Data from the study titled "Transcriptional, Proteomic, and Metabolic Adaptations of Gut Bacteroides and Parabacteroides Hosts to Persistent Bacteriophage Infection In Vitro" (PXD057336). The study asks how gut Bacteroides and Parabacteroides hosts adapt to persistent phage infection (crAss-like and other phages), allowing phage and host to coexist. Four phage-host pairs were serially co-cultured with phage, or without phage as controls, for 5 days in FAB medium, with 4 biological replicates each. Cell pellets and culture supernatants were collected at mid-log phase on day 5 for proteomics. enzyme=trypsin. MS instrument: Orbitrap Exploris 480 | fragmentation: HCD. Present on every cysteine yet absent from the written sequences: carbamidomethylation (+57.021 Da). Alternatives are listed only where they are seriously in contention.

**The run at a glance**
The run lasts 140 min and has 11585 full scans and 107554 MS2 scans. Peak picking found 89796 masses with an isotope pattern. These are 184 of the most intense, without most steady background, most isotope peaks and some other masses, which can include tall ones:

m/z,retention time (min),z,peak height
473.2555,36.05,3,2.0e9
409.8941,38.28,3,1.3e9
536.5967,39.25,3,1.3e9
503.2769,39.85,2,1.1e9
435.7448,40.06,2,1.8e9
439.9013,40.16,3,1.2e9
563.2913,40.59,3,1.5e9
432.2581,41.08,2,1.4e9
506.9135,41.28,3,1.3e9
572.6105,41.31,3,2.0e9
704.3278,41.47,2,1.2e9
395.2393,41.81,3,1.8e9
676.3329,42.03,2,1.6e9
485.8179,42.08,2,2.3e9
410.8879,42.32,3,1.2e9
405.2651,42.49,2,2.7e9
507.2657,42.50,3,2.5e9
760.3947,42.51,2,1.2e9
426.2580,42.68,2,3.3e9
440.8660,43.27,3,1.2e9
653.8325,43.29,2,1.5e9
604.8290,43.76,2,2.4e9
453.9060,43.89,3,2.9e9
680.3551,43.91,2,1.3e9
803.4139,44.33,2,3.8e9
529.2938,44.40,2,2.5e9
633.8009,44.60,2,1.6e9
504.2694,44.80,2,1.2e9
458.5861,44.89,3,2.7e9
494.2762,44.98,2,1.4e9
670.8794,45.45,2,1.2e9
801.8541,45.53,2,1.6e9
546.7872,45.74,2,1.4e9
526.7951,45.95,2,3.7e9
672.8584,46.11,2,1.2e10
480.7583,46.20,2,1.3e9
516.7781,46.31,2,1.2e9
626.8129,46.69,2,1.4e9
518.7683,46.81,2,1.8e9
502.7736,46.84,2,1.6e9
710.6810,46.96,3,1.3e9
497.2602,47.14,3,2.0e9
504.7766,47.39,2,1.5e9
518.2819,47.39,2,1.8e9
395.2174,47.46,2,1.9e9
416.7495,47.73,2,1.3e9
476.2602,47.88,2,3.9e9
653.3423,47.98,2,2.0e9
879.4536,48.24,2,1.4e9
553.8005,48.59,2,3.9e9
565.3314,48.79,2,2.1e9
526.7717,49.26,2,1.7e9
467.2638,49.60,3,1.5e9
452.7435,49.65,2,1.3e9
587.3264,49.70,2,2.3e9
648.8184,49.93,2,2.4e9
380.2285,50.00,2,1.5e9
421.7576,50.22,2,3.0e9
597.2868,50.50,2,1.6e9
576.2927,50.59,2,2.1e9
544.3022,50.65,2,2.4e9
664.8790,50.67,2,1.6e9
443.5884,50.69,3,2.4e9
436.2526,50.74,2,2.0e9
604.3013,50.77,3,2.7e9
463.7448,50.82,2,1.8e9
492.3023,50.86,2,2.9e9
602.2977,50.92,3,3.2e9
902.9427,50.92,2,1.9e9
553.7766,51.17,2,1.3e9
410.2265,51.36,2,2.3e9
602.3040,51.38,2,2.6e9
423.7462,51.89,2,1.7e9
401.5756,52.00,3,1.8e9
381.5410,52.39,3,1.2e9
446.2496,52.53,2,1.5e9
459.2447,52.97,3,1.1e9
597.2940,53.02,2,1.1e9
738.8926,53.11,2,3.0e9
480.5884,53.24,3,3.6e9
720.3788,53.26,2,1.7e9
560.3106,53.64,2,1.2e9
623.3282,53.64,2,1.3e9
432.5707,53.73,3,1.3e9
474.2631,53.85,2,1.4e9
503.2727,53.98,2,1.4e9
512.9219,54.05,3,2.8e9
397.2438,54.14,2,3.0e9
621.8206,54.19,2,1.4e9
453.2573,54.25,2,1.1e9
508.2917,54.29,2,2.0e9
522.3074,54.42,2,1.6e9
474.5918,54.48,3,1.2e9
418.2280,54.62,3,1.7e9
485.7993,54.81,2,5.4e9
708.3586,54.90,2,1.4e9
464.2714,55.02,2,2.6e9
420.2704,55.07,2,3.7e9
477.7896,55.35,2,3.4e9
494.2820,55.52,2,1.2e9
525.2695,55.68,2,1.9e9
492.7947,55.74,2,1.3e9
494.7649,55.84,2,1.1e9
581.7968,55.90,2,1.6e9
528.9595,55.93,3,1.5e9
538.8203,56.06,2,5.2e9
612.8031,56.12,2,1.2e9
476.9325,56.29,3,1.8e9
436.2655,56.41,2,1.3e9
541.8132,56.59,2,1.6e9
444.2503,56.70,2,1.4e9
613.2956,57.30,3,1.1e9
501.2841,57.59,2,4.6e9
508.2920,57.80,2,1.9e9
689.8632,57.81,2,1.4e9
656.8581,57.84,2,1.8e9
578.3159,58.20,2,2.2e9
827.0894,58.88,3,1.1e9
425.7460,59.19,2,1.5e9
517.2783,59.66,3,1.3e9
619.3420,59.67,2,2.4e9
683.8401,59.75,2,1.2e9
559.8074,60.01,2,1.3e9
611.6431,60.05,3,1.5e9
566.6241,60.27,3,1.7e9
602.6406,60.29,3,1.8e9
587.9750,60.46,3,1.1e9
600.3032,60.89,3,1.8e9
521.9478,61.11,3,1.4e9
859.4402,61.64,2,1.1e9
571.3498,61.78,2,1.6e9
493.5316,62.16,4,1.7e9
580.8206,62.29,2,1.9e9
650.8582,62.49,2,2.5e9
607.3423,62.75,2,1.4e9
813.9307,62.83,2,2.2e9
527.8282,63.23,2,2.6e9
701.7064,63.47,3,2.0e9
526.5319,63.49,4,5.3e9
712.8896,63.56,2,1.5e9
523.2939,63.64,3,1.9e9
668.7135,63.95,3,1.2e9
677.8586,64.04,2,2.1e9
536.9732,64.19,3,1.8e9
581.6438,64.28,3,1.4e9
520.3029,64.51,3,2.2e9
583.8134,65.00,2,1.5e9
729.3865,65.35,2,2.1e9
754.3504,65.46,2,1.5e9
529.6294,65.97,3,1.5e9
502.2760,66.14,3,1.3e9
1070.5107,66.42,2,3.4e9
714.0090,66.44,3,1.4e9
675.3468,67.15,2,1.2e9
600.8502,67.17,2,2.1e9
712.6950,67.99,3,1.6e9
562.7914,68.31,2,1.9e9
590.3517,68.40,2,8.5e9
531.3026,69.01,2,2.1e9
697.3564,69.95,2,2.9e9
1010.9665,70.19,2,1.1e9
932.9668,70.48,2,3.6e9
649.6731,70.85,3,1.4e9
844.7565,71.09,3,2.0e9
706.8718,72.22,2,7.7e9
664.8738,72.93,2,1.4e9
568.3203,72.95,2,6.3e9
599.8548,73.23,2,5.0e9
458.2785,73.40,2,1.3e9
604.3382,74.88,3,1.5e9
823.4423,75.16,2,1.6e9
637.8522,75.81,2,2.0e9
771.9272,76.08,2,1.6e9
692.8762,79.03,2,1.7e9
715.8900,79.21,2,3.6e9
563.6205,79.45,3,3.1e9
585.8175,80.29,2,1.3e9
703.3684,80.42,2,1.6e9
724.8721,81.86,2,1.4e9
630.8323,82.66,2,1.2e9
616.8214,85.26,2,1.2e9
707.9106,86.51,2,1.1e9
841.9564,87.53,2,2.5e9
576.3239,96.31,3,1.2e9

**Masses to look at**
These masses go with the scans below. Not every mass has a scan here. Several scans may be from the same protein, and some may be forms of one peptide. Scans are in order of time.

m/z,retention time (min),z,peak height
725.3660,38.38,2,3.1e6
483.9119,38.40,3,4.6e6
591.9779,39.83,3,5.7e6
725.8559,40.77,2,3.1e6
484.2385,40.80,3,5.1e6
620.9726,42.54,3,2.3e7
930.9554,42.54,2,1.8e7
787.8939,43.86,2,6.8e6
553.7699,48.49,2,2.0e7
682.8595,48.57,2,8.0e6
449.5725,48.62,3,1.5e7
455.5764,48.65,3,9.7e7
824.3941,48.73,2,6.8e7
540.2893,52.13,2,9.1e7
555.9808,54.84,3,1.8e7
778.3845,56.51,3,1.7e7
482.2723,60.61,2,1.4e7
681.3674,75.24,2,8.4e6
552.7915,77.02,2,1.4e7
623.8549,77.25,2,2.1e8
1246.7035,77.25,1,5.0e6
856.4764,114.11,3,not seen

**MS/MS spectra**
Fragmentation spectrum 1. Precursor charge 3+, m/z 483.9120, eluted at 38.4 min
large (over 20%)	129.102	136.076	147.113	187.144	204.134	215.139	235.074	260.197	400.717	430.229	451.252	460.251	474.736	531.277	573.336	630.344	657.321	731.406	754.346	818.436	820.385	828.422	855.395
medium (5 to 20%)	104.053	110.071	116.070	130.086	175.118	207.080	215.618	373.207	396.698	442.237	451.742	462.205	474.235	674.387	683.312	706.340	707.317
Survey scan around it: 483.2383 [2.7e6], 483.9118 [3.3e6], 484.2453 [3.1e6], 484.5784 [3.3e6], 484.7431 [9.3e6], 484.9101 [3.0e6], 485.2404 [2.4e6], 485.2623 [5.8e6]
Explained peaks: 129.102 [y1-H2O], 130.086 [y1-NH3], 136.076 [imm Y], 147.113 [y1], 204.134 [y2], 215.618 [y4 2+], 430.229 [y4], 531.277 [y5], 630.344 [y6], 657.321 [b6], 820.385 [b7]
Best candidate: IKNGEDYVTPEGK
ID confidence: 99%
Competing matches: none found
Looks chimeric with: M[Oxidation]SGTIGVER (2+), giving 175.118 [y1], 235.074 [b2], 460.251 [y4], 573.336 [y5], 674.387 [y6], 731.406 [y7], 818.436 [y8]

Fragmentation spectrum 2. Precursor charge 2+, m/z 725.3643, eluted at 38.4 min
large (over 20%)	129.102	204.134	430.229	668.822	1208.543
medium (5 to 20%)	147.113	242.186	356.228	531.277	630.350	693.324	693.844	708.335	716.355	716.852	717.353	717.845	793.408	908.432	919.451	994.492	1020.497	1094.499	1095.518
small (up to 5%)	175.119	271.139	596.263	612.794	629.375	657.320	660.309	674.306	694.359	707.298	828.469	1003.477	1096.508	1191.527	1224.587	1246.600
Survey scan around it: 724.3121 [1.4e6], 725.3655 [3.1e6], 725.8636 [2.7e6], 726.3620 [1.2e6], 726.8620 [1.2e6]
Same neutral mass as scan 1, in a different charge state and at about the same time. The peaks in common include that scan's b6, y1, y2, y4, y5 and y6.
Explained peaks: 129.102 [y1-H2O], 147.113 [y1], 204.134 [y2], 242.186 [b2], 356.228 [b3], 430.229 [y4], 531.277 [y5], 596.263 [y11-NH3 2+], 630.350 [y6], 657.320 [b6], 660.309 [y12-NH3 2+], 668.822 [y12 2+], 716.355 [prec-H2O 2+], 716.852 [prec-NH3 2+], 717.353 [prec-NH3 2+ isotope], 793.408 [y7], 908.432 [y8], 919.451 [b8], 1003.477 [b9-NH3], 1020.497 [b9], 1094.499 [y10], 1208.543 [y11], 1246.600 [b11]
Best candidate: IKNGEDYVTPEGK
ID confidence: 99%
Competing matches: none found

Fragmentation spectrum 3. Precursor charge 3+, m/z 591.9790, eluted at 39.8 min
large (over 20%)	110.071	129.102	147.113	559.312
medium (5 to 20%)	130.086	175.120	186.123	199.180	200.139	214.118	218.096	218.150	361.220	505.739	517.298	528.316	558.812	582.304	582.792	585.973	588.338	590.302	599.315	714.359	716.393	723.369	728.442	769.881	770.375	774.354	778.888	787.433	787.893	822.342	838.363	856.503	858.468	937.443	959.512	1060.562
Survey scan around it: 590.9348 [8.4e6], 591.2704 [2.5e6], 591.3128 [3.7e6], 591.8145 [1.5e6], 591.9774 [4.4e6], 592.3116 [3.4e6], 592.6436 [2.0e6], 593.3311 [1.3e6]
Explained peaks: 110.071 [imm H], 129.102 [y1-H2O], 130.086 [y1-NH3], 147.113 [y1], 200.139 [b2], 218.150 [y2], 517.298 [y5], 585.973 [prec-H2O 3+], 588.338 [y6], 590.302 [y12-H2O 2+], 599.315 [y12 2+], 714.359 [b6], 716.393 [y7], 723.369 [y14 2+], 769.881 [b15-H2O 2+], 770.375 [b15-NH3 2+], 778.888 [b15 2+], 787.433 [y8], 787.893 [y15 2+], 858.468 [y9], 959.512 [y10], 1060.562 [y11]
Best candidate: AKETFHTTAAQAGEIAK
ID confidence: 90%
Competing matches: none found

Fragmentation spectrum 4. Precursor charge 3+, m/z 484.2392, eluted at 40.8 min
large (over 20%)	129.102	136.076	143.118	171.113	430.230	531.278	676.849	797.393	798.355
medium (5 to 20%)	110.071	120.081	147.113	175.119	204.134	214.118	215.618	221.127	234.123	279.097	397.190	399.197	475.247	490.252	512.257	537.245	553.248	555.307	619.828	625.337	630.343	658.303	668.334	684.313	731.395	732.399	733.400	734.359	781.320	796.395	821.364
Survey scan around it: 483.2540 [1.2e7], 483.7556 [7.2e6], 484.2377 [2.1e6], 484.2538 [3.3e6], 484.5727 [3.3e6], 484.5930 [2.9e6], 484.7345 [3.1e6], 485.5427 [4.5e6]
Against scan 1, the neutral mass is about 0.98 Da heavier. Shared peaks include scan 1's y1, y2, y4, y4 2+, y5 and y6. Moved by the same mass: that scan's b6 to 658.303, b7 to 821.364.
Explained peaks: 129.102 [y1-H2O], 136.076 [imm Y], 147.113 [y1], 204.134 [y2], 215.618 [y4 2+], 430.230 [y4], 531.278 [y5], 630.343 [y6], 658.303 [b6], 821.364 [b7]
Best candidate: IKN[Deamidated]GEDYVTPEGK
ID confidence: 90%
Competing matches: none found

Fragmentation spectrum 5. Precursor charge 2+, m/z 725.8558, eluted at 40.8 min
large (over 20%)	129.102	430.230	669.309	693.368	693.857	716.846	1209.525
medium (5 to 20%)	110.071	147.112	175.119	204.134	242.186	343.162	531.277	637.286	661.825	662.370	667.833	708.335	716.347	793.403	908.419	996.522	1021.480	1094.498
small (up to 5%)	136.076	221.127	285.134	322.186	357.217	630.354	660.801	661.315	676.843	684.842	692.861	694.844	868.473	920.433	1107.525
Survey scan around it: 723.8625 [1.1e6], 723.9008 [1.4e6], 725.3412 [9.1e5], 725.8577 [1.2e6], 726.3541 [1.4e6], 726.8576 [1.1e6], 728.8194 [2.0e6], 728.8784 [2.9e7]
The same neutral mass as scan 4, in a different charge state and at about the same time. Recurring here: scan 4's y1, y2, y4 and y5.
Explained peaks: 129.102 [y1-H2O], 136.076 [imm Y], 147.112 [y1], 204.134 [y2], 242.186 [b2], 357.217 [b3], 430.230 [y4], 531.277 [y5], 660.801 [y12-NH3 2+], 669.309 [y12 2+], 716.846 [prec-H2O 2+], 793.403 [y7], 920.433 [b8], 1021.480 [b9], 1094.498 [y10], 1209.525 [y11]
Best candidate: IKN[Deamidated]GEDYVTPEGK
ID confidence: 99%
Competing matches: none found

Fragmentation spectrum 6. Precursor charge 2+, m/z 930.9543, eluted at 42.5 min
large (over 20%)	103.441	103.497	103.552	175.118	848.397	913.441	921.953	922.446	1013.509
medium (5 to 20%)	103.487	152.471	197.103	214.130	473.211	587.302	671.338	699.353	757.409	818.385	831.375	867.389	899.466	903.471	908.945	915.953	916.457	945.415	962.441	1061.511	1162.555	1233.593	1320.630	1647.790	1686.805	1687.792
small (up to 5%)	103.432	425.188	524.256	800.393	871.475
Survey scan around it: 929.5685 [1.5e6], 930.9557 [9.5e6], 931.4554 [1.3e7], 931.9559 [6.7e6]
Explained peaks: 175.118 [y1], 197.103 [b2-NH3], 214.130 [b2], 425.188 [b4-NH3], 473.211 [y4-NH3], 524.256 [b5-NH3], 699.353 [b7], 800.393 [b8], 831.375 [y7-NH3], 848.397 [y7], 871.475 [a9], 899.466 [b9], 921.953 [prec-H2O 2+], 922.446 [prec-NH3 2+], 945.415 [y8-NH3], 962.441 [y8], 1013.509 [b10], 1061.511 [y9], 1162.555 [y10], 1233.593 [y11], 1320.630 [y12], 1647.790 [y15], 1686.805 [b16]
Best candidate: GRNNVSATVNPNFNSNR
ID confidence: 99%
Competing matches: none found

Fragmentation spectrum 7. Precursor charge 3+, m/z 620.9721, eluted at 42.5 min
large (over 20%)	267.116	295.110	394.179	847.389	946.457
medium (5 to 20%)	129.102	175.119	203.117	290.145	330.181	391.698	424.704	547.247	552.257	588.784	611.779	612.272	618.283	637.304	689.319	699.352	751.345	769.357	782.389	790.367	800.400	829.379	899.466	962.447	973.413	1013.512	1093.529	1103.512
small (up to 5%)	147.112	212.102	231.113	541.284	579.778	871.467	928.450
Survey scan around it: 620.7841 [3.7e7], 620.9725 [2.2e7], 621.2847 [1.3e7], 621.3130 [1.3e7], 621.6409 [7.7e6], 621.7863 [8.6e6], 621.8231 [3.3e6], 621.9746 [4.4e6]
The same neutral mass as scan 6, at another charge and at about the same time. Shared peaks include that scan's b7, b8, b9, b10, y1 and y8.
Explained peaks: 175.119 [y1], 391.698 [b8-H2O 2+], 424.704 [y7 2+], 541.284 [b5], 637.304 [y5], 699.352 [b7], 751.345 [y6], 782.389 [b8-H2O], 800.400 [b8], 899.466 [b9], 962.447 [y8], 1013.512 [b10], 1093.529 [b11-NH3]
Best candidate: GRNNVSATVNPNFNSNR
ID confidence: 99%
Competing matches: none found
Looks chimeric with: M[Oxidation]FVGTAAQEDR (2+), giving 290.145 [y2], 295.110 [b2], 394.179 [b3], 547.247 [y4], 618.283 [y5], 689.319 [y6], 790.367 [y7], 847.389 [y8], 946.457 [y9]

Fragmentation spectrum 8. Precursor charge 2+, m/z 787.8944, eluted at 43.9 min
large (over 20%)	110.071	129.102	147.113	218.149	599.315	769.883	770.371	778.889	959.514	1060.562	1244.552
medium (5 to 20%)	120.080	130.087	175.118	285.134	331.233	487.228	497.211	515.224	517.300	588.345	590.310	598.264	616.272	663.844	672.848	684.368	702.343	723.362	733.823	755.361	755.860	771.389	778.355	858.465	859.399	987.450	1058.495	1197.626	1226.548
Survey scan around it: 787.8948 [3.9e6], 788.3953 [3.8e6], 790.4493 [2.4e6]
Relative to scan 3, this peptide measures about 199.14 Da lighter. Shared peaks include scan 3's y1, y2, y5, y9, y10, y11 and y12 2+. Shifted by that mass: that scan's b6 to 515.224 (b4 here).
Explained peaks: 110.071 [imm H], 120.080 [imm F], 129.102 [y1-H2O], 130.087 [y1-NH3], 147.113 [y1], 218.149 [y2], 285.134 [internal FH], 331.233 [y3], 487.228 [a4], 497.211 [b4-H2O], 515.224 [b4], 517.300 [y5], 590.310 [y12-H2O 2+], 598.264 [b5-H2O], 599.315 [y12 2+], 616.272 [b5], 663.844 [y13-H2O 2+], 672.848 [y13 2+], 778.889 [prec-H2O 2+], 858.465 [y9], 859.399 [b8], 959.514 [y10], 987.450 [b9], 1058.495 [b10], 1060.562 [y11], 1197.626 [y12], 1226.548 [b12-H2O], 1244.552 [b12]
Best candidate: ETFHTTAAQAGEIAK
ID confidence: 99%
Competing matches: none found

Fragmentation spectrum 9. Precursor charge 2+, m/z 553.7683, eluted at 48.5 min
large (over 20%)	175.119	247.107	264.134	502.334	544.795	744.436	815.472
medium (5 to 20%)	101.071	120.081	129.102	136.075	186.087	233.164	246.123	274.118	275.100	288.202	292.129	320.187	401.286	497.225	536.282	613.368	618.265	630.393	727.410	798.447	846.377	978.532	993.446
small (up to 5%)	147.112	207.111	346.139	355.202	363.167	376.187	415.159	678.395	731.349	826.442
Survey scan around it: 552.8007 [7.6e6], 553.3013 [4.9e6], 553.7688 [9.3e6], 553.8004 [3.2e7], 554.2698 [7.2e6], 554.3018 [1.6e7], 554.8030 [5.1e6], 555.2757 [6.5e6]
Explained peaks: 120.081 [imm F], 129.102 [y1-H2O], 147.112 [y1], 233.164 [a2], 376.187 [b3], 497.225 [y8 2+], 618.265 [y5], 731.349 [y6], 846.377 [y7], 993.446 [y8]
Best candidate: LFDLSHCSK
ID confidence: 90%
Competing matches: none found
Looks chimeric with: QYANQTLLR (2+), giving 175.119 [y1], 288.202 [y2], 292.129 [b2], 363.167 [b3], 401.286 [y3], 502.334 [y4], 630.393 [y5], 744.436 [y6], 815.472 [y7], 978.532 [y8]

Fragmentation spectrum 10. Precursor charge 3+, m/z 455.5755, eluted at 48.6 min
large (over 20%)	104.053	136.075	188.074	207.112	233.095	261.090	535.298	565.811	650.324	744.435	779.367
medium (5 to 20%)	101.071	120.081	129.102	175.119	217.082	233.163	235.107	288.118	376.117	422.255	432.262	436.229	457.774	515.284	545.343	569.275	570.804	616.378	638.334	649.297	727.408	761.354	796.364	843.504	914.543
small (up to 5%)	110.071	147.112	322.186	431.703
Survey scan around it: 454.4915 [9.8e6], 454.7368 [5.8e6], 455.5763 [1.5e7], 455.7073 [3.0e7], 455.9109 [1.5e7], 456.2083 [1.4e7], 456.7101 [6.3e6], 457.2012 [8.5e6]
Explained peaks: 101.071 [imm Q], 136.075 [imm Y], 175.119 [y1], 207.112 [a2], 235.107 [b2], 288.118 [internal TDA], 422.255 [y7 2+], 457.774 [y8 2+], 515.284 [y9 2+], 545.343 [y4], 565.811 [y10 2+], 616.378 [y5], 638.334 [y11-H2O 2+], 727.408 [y6-NH3], 744.435 [y6], 843.504 [y7], 914.543 [y8]
Best candidate: AYTDAVQAIKER
ID confidence: 99%
Competing matches: none found
Looks chimeric with: MEDVNFR (2+), giving 261.090 [b2], 322.186 [y2], 376.117 [b3], 436.229 [y3], 535.298 [y4], 650.324 [y5], 779.367 [y6]

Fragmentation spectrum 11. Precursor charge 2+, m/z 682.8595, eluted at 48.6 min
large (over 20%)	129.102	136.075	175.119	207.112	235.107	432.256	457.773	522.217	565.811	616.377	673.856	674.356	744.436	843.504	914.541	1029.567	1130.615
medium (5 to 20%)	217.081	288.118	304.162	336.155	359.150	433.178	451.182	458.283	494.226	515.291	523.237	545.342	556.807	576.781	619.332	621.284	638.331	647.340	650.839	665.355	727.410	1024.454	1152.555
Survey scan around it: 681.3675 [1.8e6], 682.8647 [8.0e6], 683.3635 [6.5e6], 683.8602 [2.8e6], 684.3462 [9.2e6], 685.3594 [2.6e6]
Same neutral mass as scan 10, at another charge and at about the same time. The peaks in common include that scan's y4, y5, y6, y7, y8, y8 2+, y9 2+ and y10 2+.
Explained peaks: 136.075 [imm Y], 175.119 [y1], 207.112 [a2], 217.081 [internal TD], 235.107 [b2], 288.118 [internal TDA], 304.162 [y2], 336.155 [b3], 432.256 [y3], 451.182 [b4], 457.773 [y8 2+], 494.226 [a5], 515.291 [y9 2+], 522.217 [b5], 545.342 [y4], 556.807 [y10-H2O 2+], 565.811 [y10 2+], 616.377 [y5], 621.284 [b6], 647.340 [y11 2+], 673.856 [prec-H2O 2+], 674.356 [prec-H2O 2+ isotope], 727.410 [y6-NH3], 744.436 [y6], 843.504 [y7], 914.541 [y8], 1029.567 [y9], 1130.615 [y10]
Best candidate: AYTDAVQAIKER
ID confidence: 99%
Competing matches: none found

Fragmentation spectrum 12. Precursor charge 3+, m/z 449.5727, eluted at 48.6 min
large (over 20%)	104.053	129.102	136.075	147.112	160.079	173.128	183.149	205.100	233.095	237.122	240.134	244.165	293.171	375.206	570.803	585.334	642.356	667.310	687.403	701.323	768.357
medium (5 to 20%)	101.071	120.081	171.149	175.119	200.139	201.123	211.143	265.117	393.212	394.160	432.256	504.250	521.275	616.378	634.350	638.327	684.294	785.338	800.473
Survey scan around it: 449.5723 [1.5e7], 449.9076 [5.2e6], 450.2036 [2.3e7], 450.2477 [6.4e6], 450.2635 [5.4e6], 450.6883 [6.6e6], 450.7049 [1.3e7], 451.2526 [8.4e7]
Explained peaks: 101.071 [imm Q], 136.075 [imm Y], 175.119 [y1], 432.256 [y3], 616.378 [y5], 638.327 [y11 2+], 785.338 [b8-NH3]
Best candidate: AYTD[Dehydrated]AVQAIKER
ID confidence: 20%
Competing matches: AYT[Dehydrated]DAVQAIKER (20%); anything else (60%)

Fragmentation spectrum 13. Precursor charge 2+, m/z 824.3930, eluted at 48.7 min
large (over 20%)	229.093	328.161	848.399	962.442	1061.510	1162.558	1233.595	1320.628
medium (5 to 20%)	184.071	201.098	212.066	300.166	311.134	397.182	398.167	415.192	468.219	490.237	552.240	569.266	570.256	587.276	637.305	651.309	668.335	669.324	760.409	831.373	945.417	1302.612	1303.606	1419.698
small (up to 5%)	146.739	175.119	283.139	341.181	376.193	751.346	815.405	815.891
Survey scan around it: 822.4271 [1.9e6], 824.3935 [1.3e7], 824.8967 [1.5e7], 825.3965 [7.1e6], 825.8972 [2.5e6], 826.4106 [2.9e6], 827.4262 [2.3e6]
Relative to scan 6, this peptide measures about 213.12 Da lighter. The peaks in common include scan 6's y1, y7, y8, y9, y10, y11 and y12. Moved by the same mass: scan 6's b8 to 587.276 (b6 here).
Explained peaks: 175.119 [y1], 201.098 [a2], 212.066 [b2-NH3], 229.093 [b2], 300.166 [a3], 311.134 [b3-NH3], 328.161 [b3], 376.193 [y3], 397.182 [b4-H2O], 398.167 [b4-NH3], 415.192 [b4], 468.219 [b5-H2O], 490.237 [y4], 569.266 [b6-H2O], 570.256 [b6-NH3], 587.276 [b6], 637.305 [y5], 668.335 [b7-H2O], 669.324 [b7-NH3], 751.346 [y6], 831.373 [y7-NH3], 848.399 [y7], 945.417 [y8-NH3], 962.442 [y8], 1061.510 [y9], 1162.558 [y10], 1233.595 [y11], 1302.612 [y12-H2O], 1303.606 [y12-NH3], 1320.628 [y12], 1419.698 [y13]
Best candidate: NNVSATVNPNFNSNR
ID confidence: 99%
Competing matches: none found

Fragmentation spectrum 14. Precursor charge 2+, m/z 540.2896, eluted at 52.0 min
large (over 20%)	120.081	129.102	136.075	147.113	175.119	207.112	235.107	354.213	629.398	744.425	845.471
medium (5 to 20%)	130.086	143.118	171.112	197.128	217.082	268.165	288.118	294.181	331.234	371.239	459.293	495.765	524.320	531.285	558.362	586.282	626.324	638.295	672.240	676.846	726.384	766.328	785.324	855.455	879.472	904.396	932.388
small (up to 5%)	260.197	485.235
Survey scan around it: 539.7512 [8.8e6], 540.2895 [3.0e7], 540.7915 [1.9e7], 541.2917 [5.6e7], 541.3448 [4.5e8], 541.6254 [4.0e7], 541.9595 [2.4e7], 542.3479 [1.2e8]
Against scan 11, the neutral mass is about 285.14 Da lighter. The peaks in common include that scan's b2. Shifted by that mass: that scan's y3 to 147.113 (y1 here), y4 to 260.197 (y2 here), y5 to 331.234 (y3 here), y6 to 459.293 (y4 here), y7 to 558.362 (y5 here).
Explained peaks: 129.102 [y1-H2O], 130.086 [y1-NH3], 136.075 [imm Y], 143.118 [internal AV-CO], 147.113 [y1], 171.112 [internal AV], 207.112 [a2], 217.082 [internal TD], 235.107 [b2], 260.197 [y2], 288.118 [internal TDA], 331.234 [y3], 459.293 [y4], 495.765 [y9-H2O 2+], 531.285 [prec-H2O 2+], 558.362 [y5], 629.398 [y6], 744.425 [y7], 845.471 [y8]
Best candidate: AYTDAVQAIK
ID confidence: 99%
Competing matches: none found

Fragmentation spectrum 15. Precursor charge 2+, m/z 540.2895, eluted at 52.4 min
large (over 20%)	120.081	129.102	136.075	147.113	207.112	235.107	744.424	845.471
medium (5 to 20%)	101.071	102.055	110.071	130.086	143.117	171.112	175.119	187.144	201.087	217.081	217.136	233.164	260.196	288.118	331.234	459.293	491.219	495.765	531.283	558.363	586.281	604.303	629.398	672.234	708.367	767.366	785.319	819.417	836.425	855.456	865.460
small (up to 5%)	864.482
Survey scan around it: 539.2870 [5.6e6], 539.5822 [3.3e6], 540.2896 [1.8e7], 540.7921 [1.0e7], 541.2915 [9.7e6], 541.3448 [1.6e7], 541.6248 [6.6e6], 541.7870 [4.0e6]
The same precursor as scan 14 and at about the same time. Shared peaks include scan 14's y1, y2, y3, y4, y5, y6, y7 and y8.
Explained peaks: 101.071 [imm Q], 129.102 [y1-H2O], 130.086 [y1-NH3], 136.075 [imm Y], 143.117 [internal AV-CO], 147.113 [y1], 171.112 [internal AV], 207.112 [a2], 217.081 [internal TD], 235.107 [b2], 260.196 [y2], 288.118 [internal TDA], 331.234 [y3], 459.293 [y4], 495.765 [y9-H2O 2+], 531.283 [prec-H2O 2+], 558.363 [y5], 629.398 [y6], 744.424 [y7], 845.471 [y8]
Best candidate: AYTDAVQAIK
ID confidence: 99%
Competing matches: none found

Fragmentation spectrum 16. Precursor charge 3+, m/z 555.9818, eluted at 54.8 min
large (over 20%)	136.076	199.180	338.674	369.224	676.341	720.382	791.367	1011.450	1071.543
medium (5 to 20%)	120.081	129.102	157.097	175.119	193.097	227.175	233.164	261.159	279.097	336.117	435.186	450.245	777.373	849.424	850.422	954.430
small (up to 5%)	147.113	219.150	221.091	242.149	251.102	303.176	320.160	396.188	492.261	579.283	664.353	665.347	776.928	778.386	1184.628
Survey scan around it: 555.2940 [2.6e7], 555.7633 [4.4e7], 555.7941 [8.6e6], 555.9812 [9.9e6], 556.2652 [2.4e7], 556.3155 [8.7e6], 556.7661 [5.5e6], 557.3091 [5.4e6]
Explained peaks: 175.119 [y1], 199.180 [a2], 227.175 [b2], 369.224 [y3], 720.382 [y13 2+], 776.928 [y14 2+]
Best candidate: IISNSLLTRPSDPPR
ID confidence: 90%
Competing matches: none found

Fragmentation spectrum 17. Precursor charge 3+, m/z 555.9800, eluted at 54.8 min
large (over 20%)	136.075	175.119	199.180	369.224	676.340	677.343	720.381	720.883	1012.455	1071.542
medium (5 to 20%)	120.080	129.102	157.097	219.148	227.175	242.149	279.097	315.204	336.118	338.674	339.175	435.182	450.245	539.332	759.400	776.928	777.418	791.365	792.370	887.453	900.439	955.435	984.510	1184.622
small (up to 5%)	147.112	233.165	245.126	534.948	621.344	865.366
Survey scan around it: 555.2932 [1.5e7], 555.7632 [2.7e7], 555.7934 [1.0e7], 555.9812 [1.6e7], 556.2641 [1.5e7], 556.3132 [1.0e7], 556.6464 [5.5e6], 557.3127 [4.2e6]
Same precursor as scan 16 and at about the same time. Recurring here: that scan's b2, y1, y3, y13 2+ and y14 2+.
Explained peaks: 175.119 [y1], 199.180 [a2], 227.175 [b2], 369.224 [y3], 720.381 [y13 2+], 720.883 [y13 2+ isotope], 776.928 [y14 2+]
Best candidate: IISNSLLTRPSDPPR
ID confidence: 90%
Competing matches: none found

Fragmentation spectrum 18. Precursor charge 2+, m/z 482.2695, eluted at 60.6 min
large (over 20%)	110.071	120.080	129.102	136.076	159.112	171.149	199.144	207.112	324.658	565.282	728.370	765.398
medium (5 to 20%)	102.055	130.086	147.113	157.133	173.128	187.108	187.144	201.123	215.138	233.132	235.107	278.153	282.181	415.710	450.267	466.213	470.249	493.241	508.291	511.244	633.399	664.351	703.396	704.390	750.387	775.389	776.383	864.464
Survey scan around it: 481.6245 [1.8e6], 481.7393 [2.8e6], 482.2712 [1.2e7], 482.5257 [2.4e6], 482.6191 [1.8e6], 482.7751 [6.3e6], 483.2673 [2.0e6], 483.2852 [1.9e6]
Explained peaks: 129.102 [y1-H2O], 130.086 [y1-NH3], 147.113 [y1], 171.149 [a2], 173.128 [internal VT-CO], 199.144 [b2], 201.123 [internal VT], 278.153 [y2], 282.181 [b3-H2O], 466.213 [y4], 565.282 [y5], 664.351 [y6], 765.398 [y7], 864.464 [y8]
Best candidate: VVTVVGMMK
ID confidence: 99%
Competing matches: none found

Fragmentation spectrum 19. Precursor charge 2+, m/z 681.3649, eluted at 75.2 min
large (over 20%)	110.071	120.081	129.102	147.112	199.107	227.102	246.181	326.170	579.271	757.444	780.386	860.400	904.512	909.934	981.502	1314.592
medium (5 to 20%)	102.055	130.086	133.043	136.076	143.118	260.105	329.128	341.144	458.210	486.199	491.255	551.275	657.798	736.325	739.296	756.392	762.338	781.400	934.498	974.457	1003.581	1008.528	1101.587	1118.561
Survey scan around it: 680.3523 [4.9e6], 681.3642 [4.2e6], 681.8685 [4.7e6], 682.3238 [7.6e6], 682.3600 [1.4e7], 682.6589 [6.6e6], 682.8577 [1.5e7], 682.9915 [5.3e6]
Explained peaks: 102.055 [a1], 120.081 [imm F], 129.102 [y1-H2O], 130.086 [y1-NH3], 147.112 [y1], 341.144 [b4-H2O], 757.444 [y7], 904.512 [y8], 1003.581 [y9]
Best candidate: EASAVFPETVLAK
ID confidence: 90%
Competing matches: none found

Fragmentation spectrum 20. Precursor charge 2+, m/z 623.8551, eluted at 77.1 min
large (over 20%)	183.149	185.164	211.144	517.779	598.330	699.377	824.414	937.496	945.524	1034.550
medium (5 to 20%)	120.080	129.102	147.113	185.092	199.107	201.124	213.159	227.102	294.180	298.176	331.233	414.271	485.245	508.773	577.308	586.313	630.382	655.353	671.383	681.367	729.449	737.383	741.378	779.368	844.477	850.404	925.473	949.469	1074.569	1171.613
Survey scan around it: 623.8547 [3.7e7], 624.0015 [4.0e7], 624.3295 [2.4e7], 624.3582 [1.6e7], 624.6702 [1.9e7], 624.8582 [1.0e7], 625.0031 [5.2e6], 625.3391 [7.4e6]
Explained peaks: 120.080 [imm F], 129.102 [y1-H2O], 147.113 [y1], 183.149 [internal PL-CO], 185.164 [a2], 201.124 [internal LS], 211.144 [internal PL], 213.159 [b2], 294.180 [y2], 298.176 [internal PLS], 508.773 [y9-H2O 2+], 517.779 [y9 2+], 737.383 [y6], 824.414 [y7], 937.496 [y8], 1034.550 [y9]
Best candidate: LVPLSESNIFK
ID confidence: 99%
Competing matches: none found
Looks chimeric with: NRVDLTPETDVDAILAK (3+), giving 331.233 [y3], 485.245 [b4], 598.330 [b5], 630.382 [y6], 699.377 [b6], 729.449 [y7], 844.477 [y8], 925.473 [b8], 945.524 [y9], 1074.569 [y10], 1171.613 [y11]

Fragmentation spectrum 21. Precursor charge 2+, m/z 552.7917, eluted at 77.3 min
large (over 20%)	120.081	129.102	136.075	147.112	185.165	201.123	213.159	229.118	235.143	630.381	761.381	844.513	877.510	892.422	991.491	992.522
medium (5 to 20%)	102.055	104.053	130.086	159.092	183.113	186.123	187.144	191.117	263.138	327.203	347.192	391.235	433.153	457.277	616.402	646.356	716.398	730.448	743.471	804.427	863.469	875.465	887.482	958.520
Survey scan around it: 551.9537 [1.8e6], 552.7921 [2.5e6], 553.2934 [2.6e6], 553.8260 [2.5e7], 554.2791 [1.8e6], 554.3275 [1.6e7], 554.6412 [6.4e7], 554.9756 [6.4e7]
Explained peaks: 102.055 [imm E], 104.053 [imm M], 129.102 [y1-H2O], 130.086 [y1-NH3], 147.112 [y1], 159.092 [imm W], 185.165 [a2], 213.159 [b2], 347.192 [y3], 433.153 [internal MDW], 646.356 [y5], 761.381 [y6], 892.422 [y7], 991.491 [y8]
Best candidate: IVMDWIAEK
ID confidence: 99%
Competing matches: none found

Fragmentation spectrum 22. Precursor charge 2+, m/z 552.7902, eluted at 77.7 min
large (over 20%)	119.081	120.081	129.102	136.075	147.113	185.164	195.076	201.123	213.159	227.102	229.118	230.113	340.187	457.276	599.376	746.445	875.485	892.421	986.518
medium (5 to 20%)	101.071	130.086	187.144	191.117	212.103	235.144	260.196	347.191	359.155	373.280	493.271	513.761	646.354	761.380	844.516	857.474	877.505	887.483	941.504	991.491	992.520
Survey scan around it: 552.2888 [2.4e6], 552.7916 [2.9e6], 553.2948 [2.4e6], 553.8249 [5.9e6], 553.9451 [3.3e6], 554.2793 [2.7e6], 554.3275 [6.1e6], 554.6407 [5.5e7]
Same precursor as scan 21 and at about the same time. Recurring here: that scan's b2, y1, y3, y5, y6, y7 and y8.
Explained peaks: 129.102 [y1-H2O], 130.086 [y1-NH3], 147.113 [y1], 185.164 [a2], 213.159 [b2], 347.191 [y3], 646.354 [y5], 761.380 [y6], 892.421 [y7], 991.491 [y8]
Best candidate: IVMDWIAEK
ID confidence: 99%
Competing matches: none found

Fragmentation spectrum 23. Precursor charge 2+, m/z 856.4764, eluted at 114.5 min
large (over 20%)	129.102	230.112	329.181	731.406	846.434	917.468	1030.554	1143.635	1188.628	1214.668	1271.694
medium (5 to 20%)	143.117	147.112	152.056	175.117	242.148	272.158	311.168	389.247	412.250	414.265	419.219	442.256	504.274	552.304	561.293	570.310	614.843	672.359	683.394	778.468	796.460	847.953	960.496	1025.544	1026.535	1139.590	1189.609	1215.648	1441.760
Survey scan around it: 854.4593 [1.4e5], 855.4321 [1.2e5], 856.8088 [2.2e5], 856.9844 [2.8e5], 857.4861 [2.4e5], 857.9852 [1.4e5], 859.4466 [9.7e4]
Explained peaks: none made
Best candidate: no peptide assigned
Seems to contain ions of: SALGIGALLADGLGDTIR (2+), giving 175.117 [y1], 272.158 [b3], 329.181 [b4], 504.274 [y4], 731.406 [y7], 846.434 [y8], 917.468 [y9], 1030.554 [y10], 1143.635 [y11], 1214.668 [y12], 1271.694 [y13]

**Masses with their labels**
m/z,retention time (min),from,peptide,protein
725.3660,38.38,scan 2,IKNGEDYVTPEGK,rnz
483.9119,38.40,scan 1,IKNGEDYVTPEGK,rnz
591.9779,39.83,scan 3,AKETFHTTAAQAGEIAK,rnz
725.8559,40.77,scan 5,IKN[Deamidated]GEDYVTPEGK,rnz
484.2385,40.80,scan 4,IKN[Deamidated]GEDYVTPEGK,rnz
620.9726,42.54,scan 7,GRNNVSATVNPNFNSNR,DUF4251 domain-containing protein (A0AB37MDY2)
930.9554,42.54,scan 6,GRNNVSATVNPNFNSNR,DUF4251 domain-containing protein (A0AB37MDY2)
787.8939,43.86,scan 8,ETFHTTAAQAGEIAK,rnz
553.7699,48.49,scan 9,LFDLSHCSK,gltX
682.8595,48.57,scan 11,AYTDAVQAIKER,DUF4251 domain-containing protein (A0AB37MDY2)
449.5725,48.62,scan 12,AYTD[Dehydrated]AVQAIKER (only a guess),"DUF4251 domain-containing protein (A0AB37MDY2), if the peptide is right"
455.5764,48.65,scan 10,AYTDAVQAIKER,DUF4251 domain-containing protein (A0AB37MDY2)
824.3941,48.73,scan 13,NNVSATVNPNFNSNR,DUF4251 domain-containing protein (A0AB37MDY2)
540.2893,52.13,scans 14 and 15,AYTDAVQAIK,DUF4251 domain-containing protein (A0AB37MDY2)
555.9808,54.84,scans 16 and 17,IISNSLLTRPSDPPR,rnz
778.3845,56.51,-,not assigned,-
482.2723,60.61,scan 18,VVTVVGMMK,gltX
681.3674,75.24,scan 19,EASAVFPETVLAK,rnz
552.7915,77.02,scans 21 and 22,IVMDWIAEK,gltX
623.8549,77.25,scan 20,LVPLSESNIFK,DUF4251 domain-containing protein (A0AB37MDY2)
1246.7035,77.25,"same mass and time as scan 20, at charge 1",LVPLSESNIFK,DUF4251 domain-containing protein (A0AB37MDY2)
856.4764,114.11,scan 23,not assigned,-

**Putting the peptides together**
- Scans 1, 2, 3, 4, 5, 8, 16, 17 and 19: 5 peptides of Ribonuclease Z (rnz, A0A6N2WM32, Bacteroides intestinalis). These scans cover residues 224-251, 289-305 and 330-342 of its 349 residues.
- Scans 6, 7, 10, 11, 13, 14, 15 and 20: 5 peptides of DUF4251 domain-containing protein (DWZ32_07955, A0AB37MDY2, Bacteroides intestinalis). These scans cover residues 51-62, 155-171 and 178-188 of its 192 residues. Scan 12 may belong here too.
- Scans 9, 18, 21 and 22: 3 peptides of Glutamate--tRNA ligase (gltX, A0A139L2X6, Bacteroides intestinalis). These scans cover residues 329-337, 383-391 and 452-460 of its 508 residues.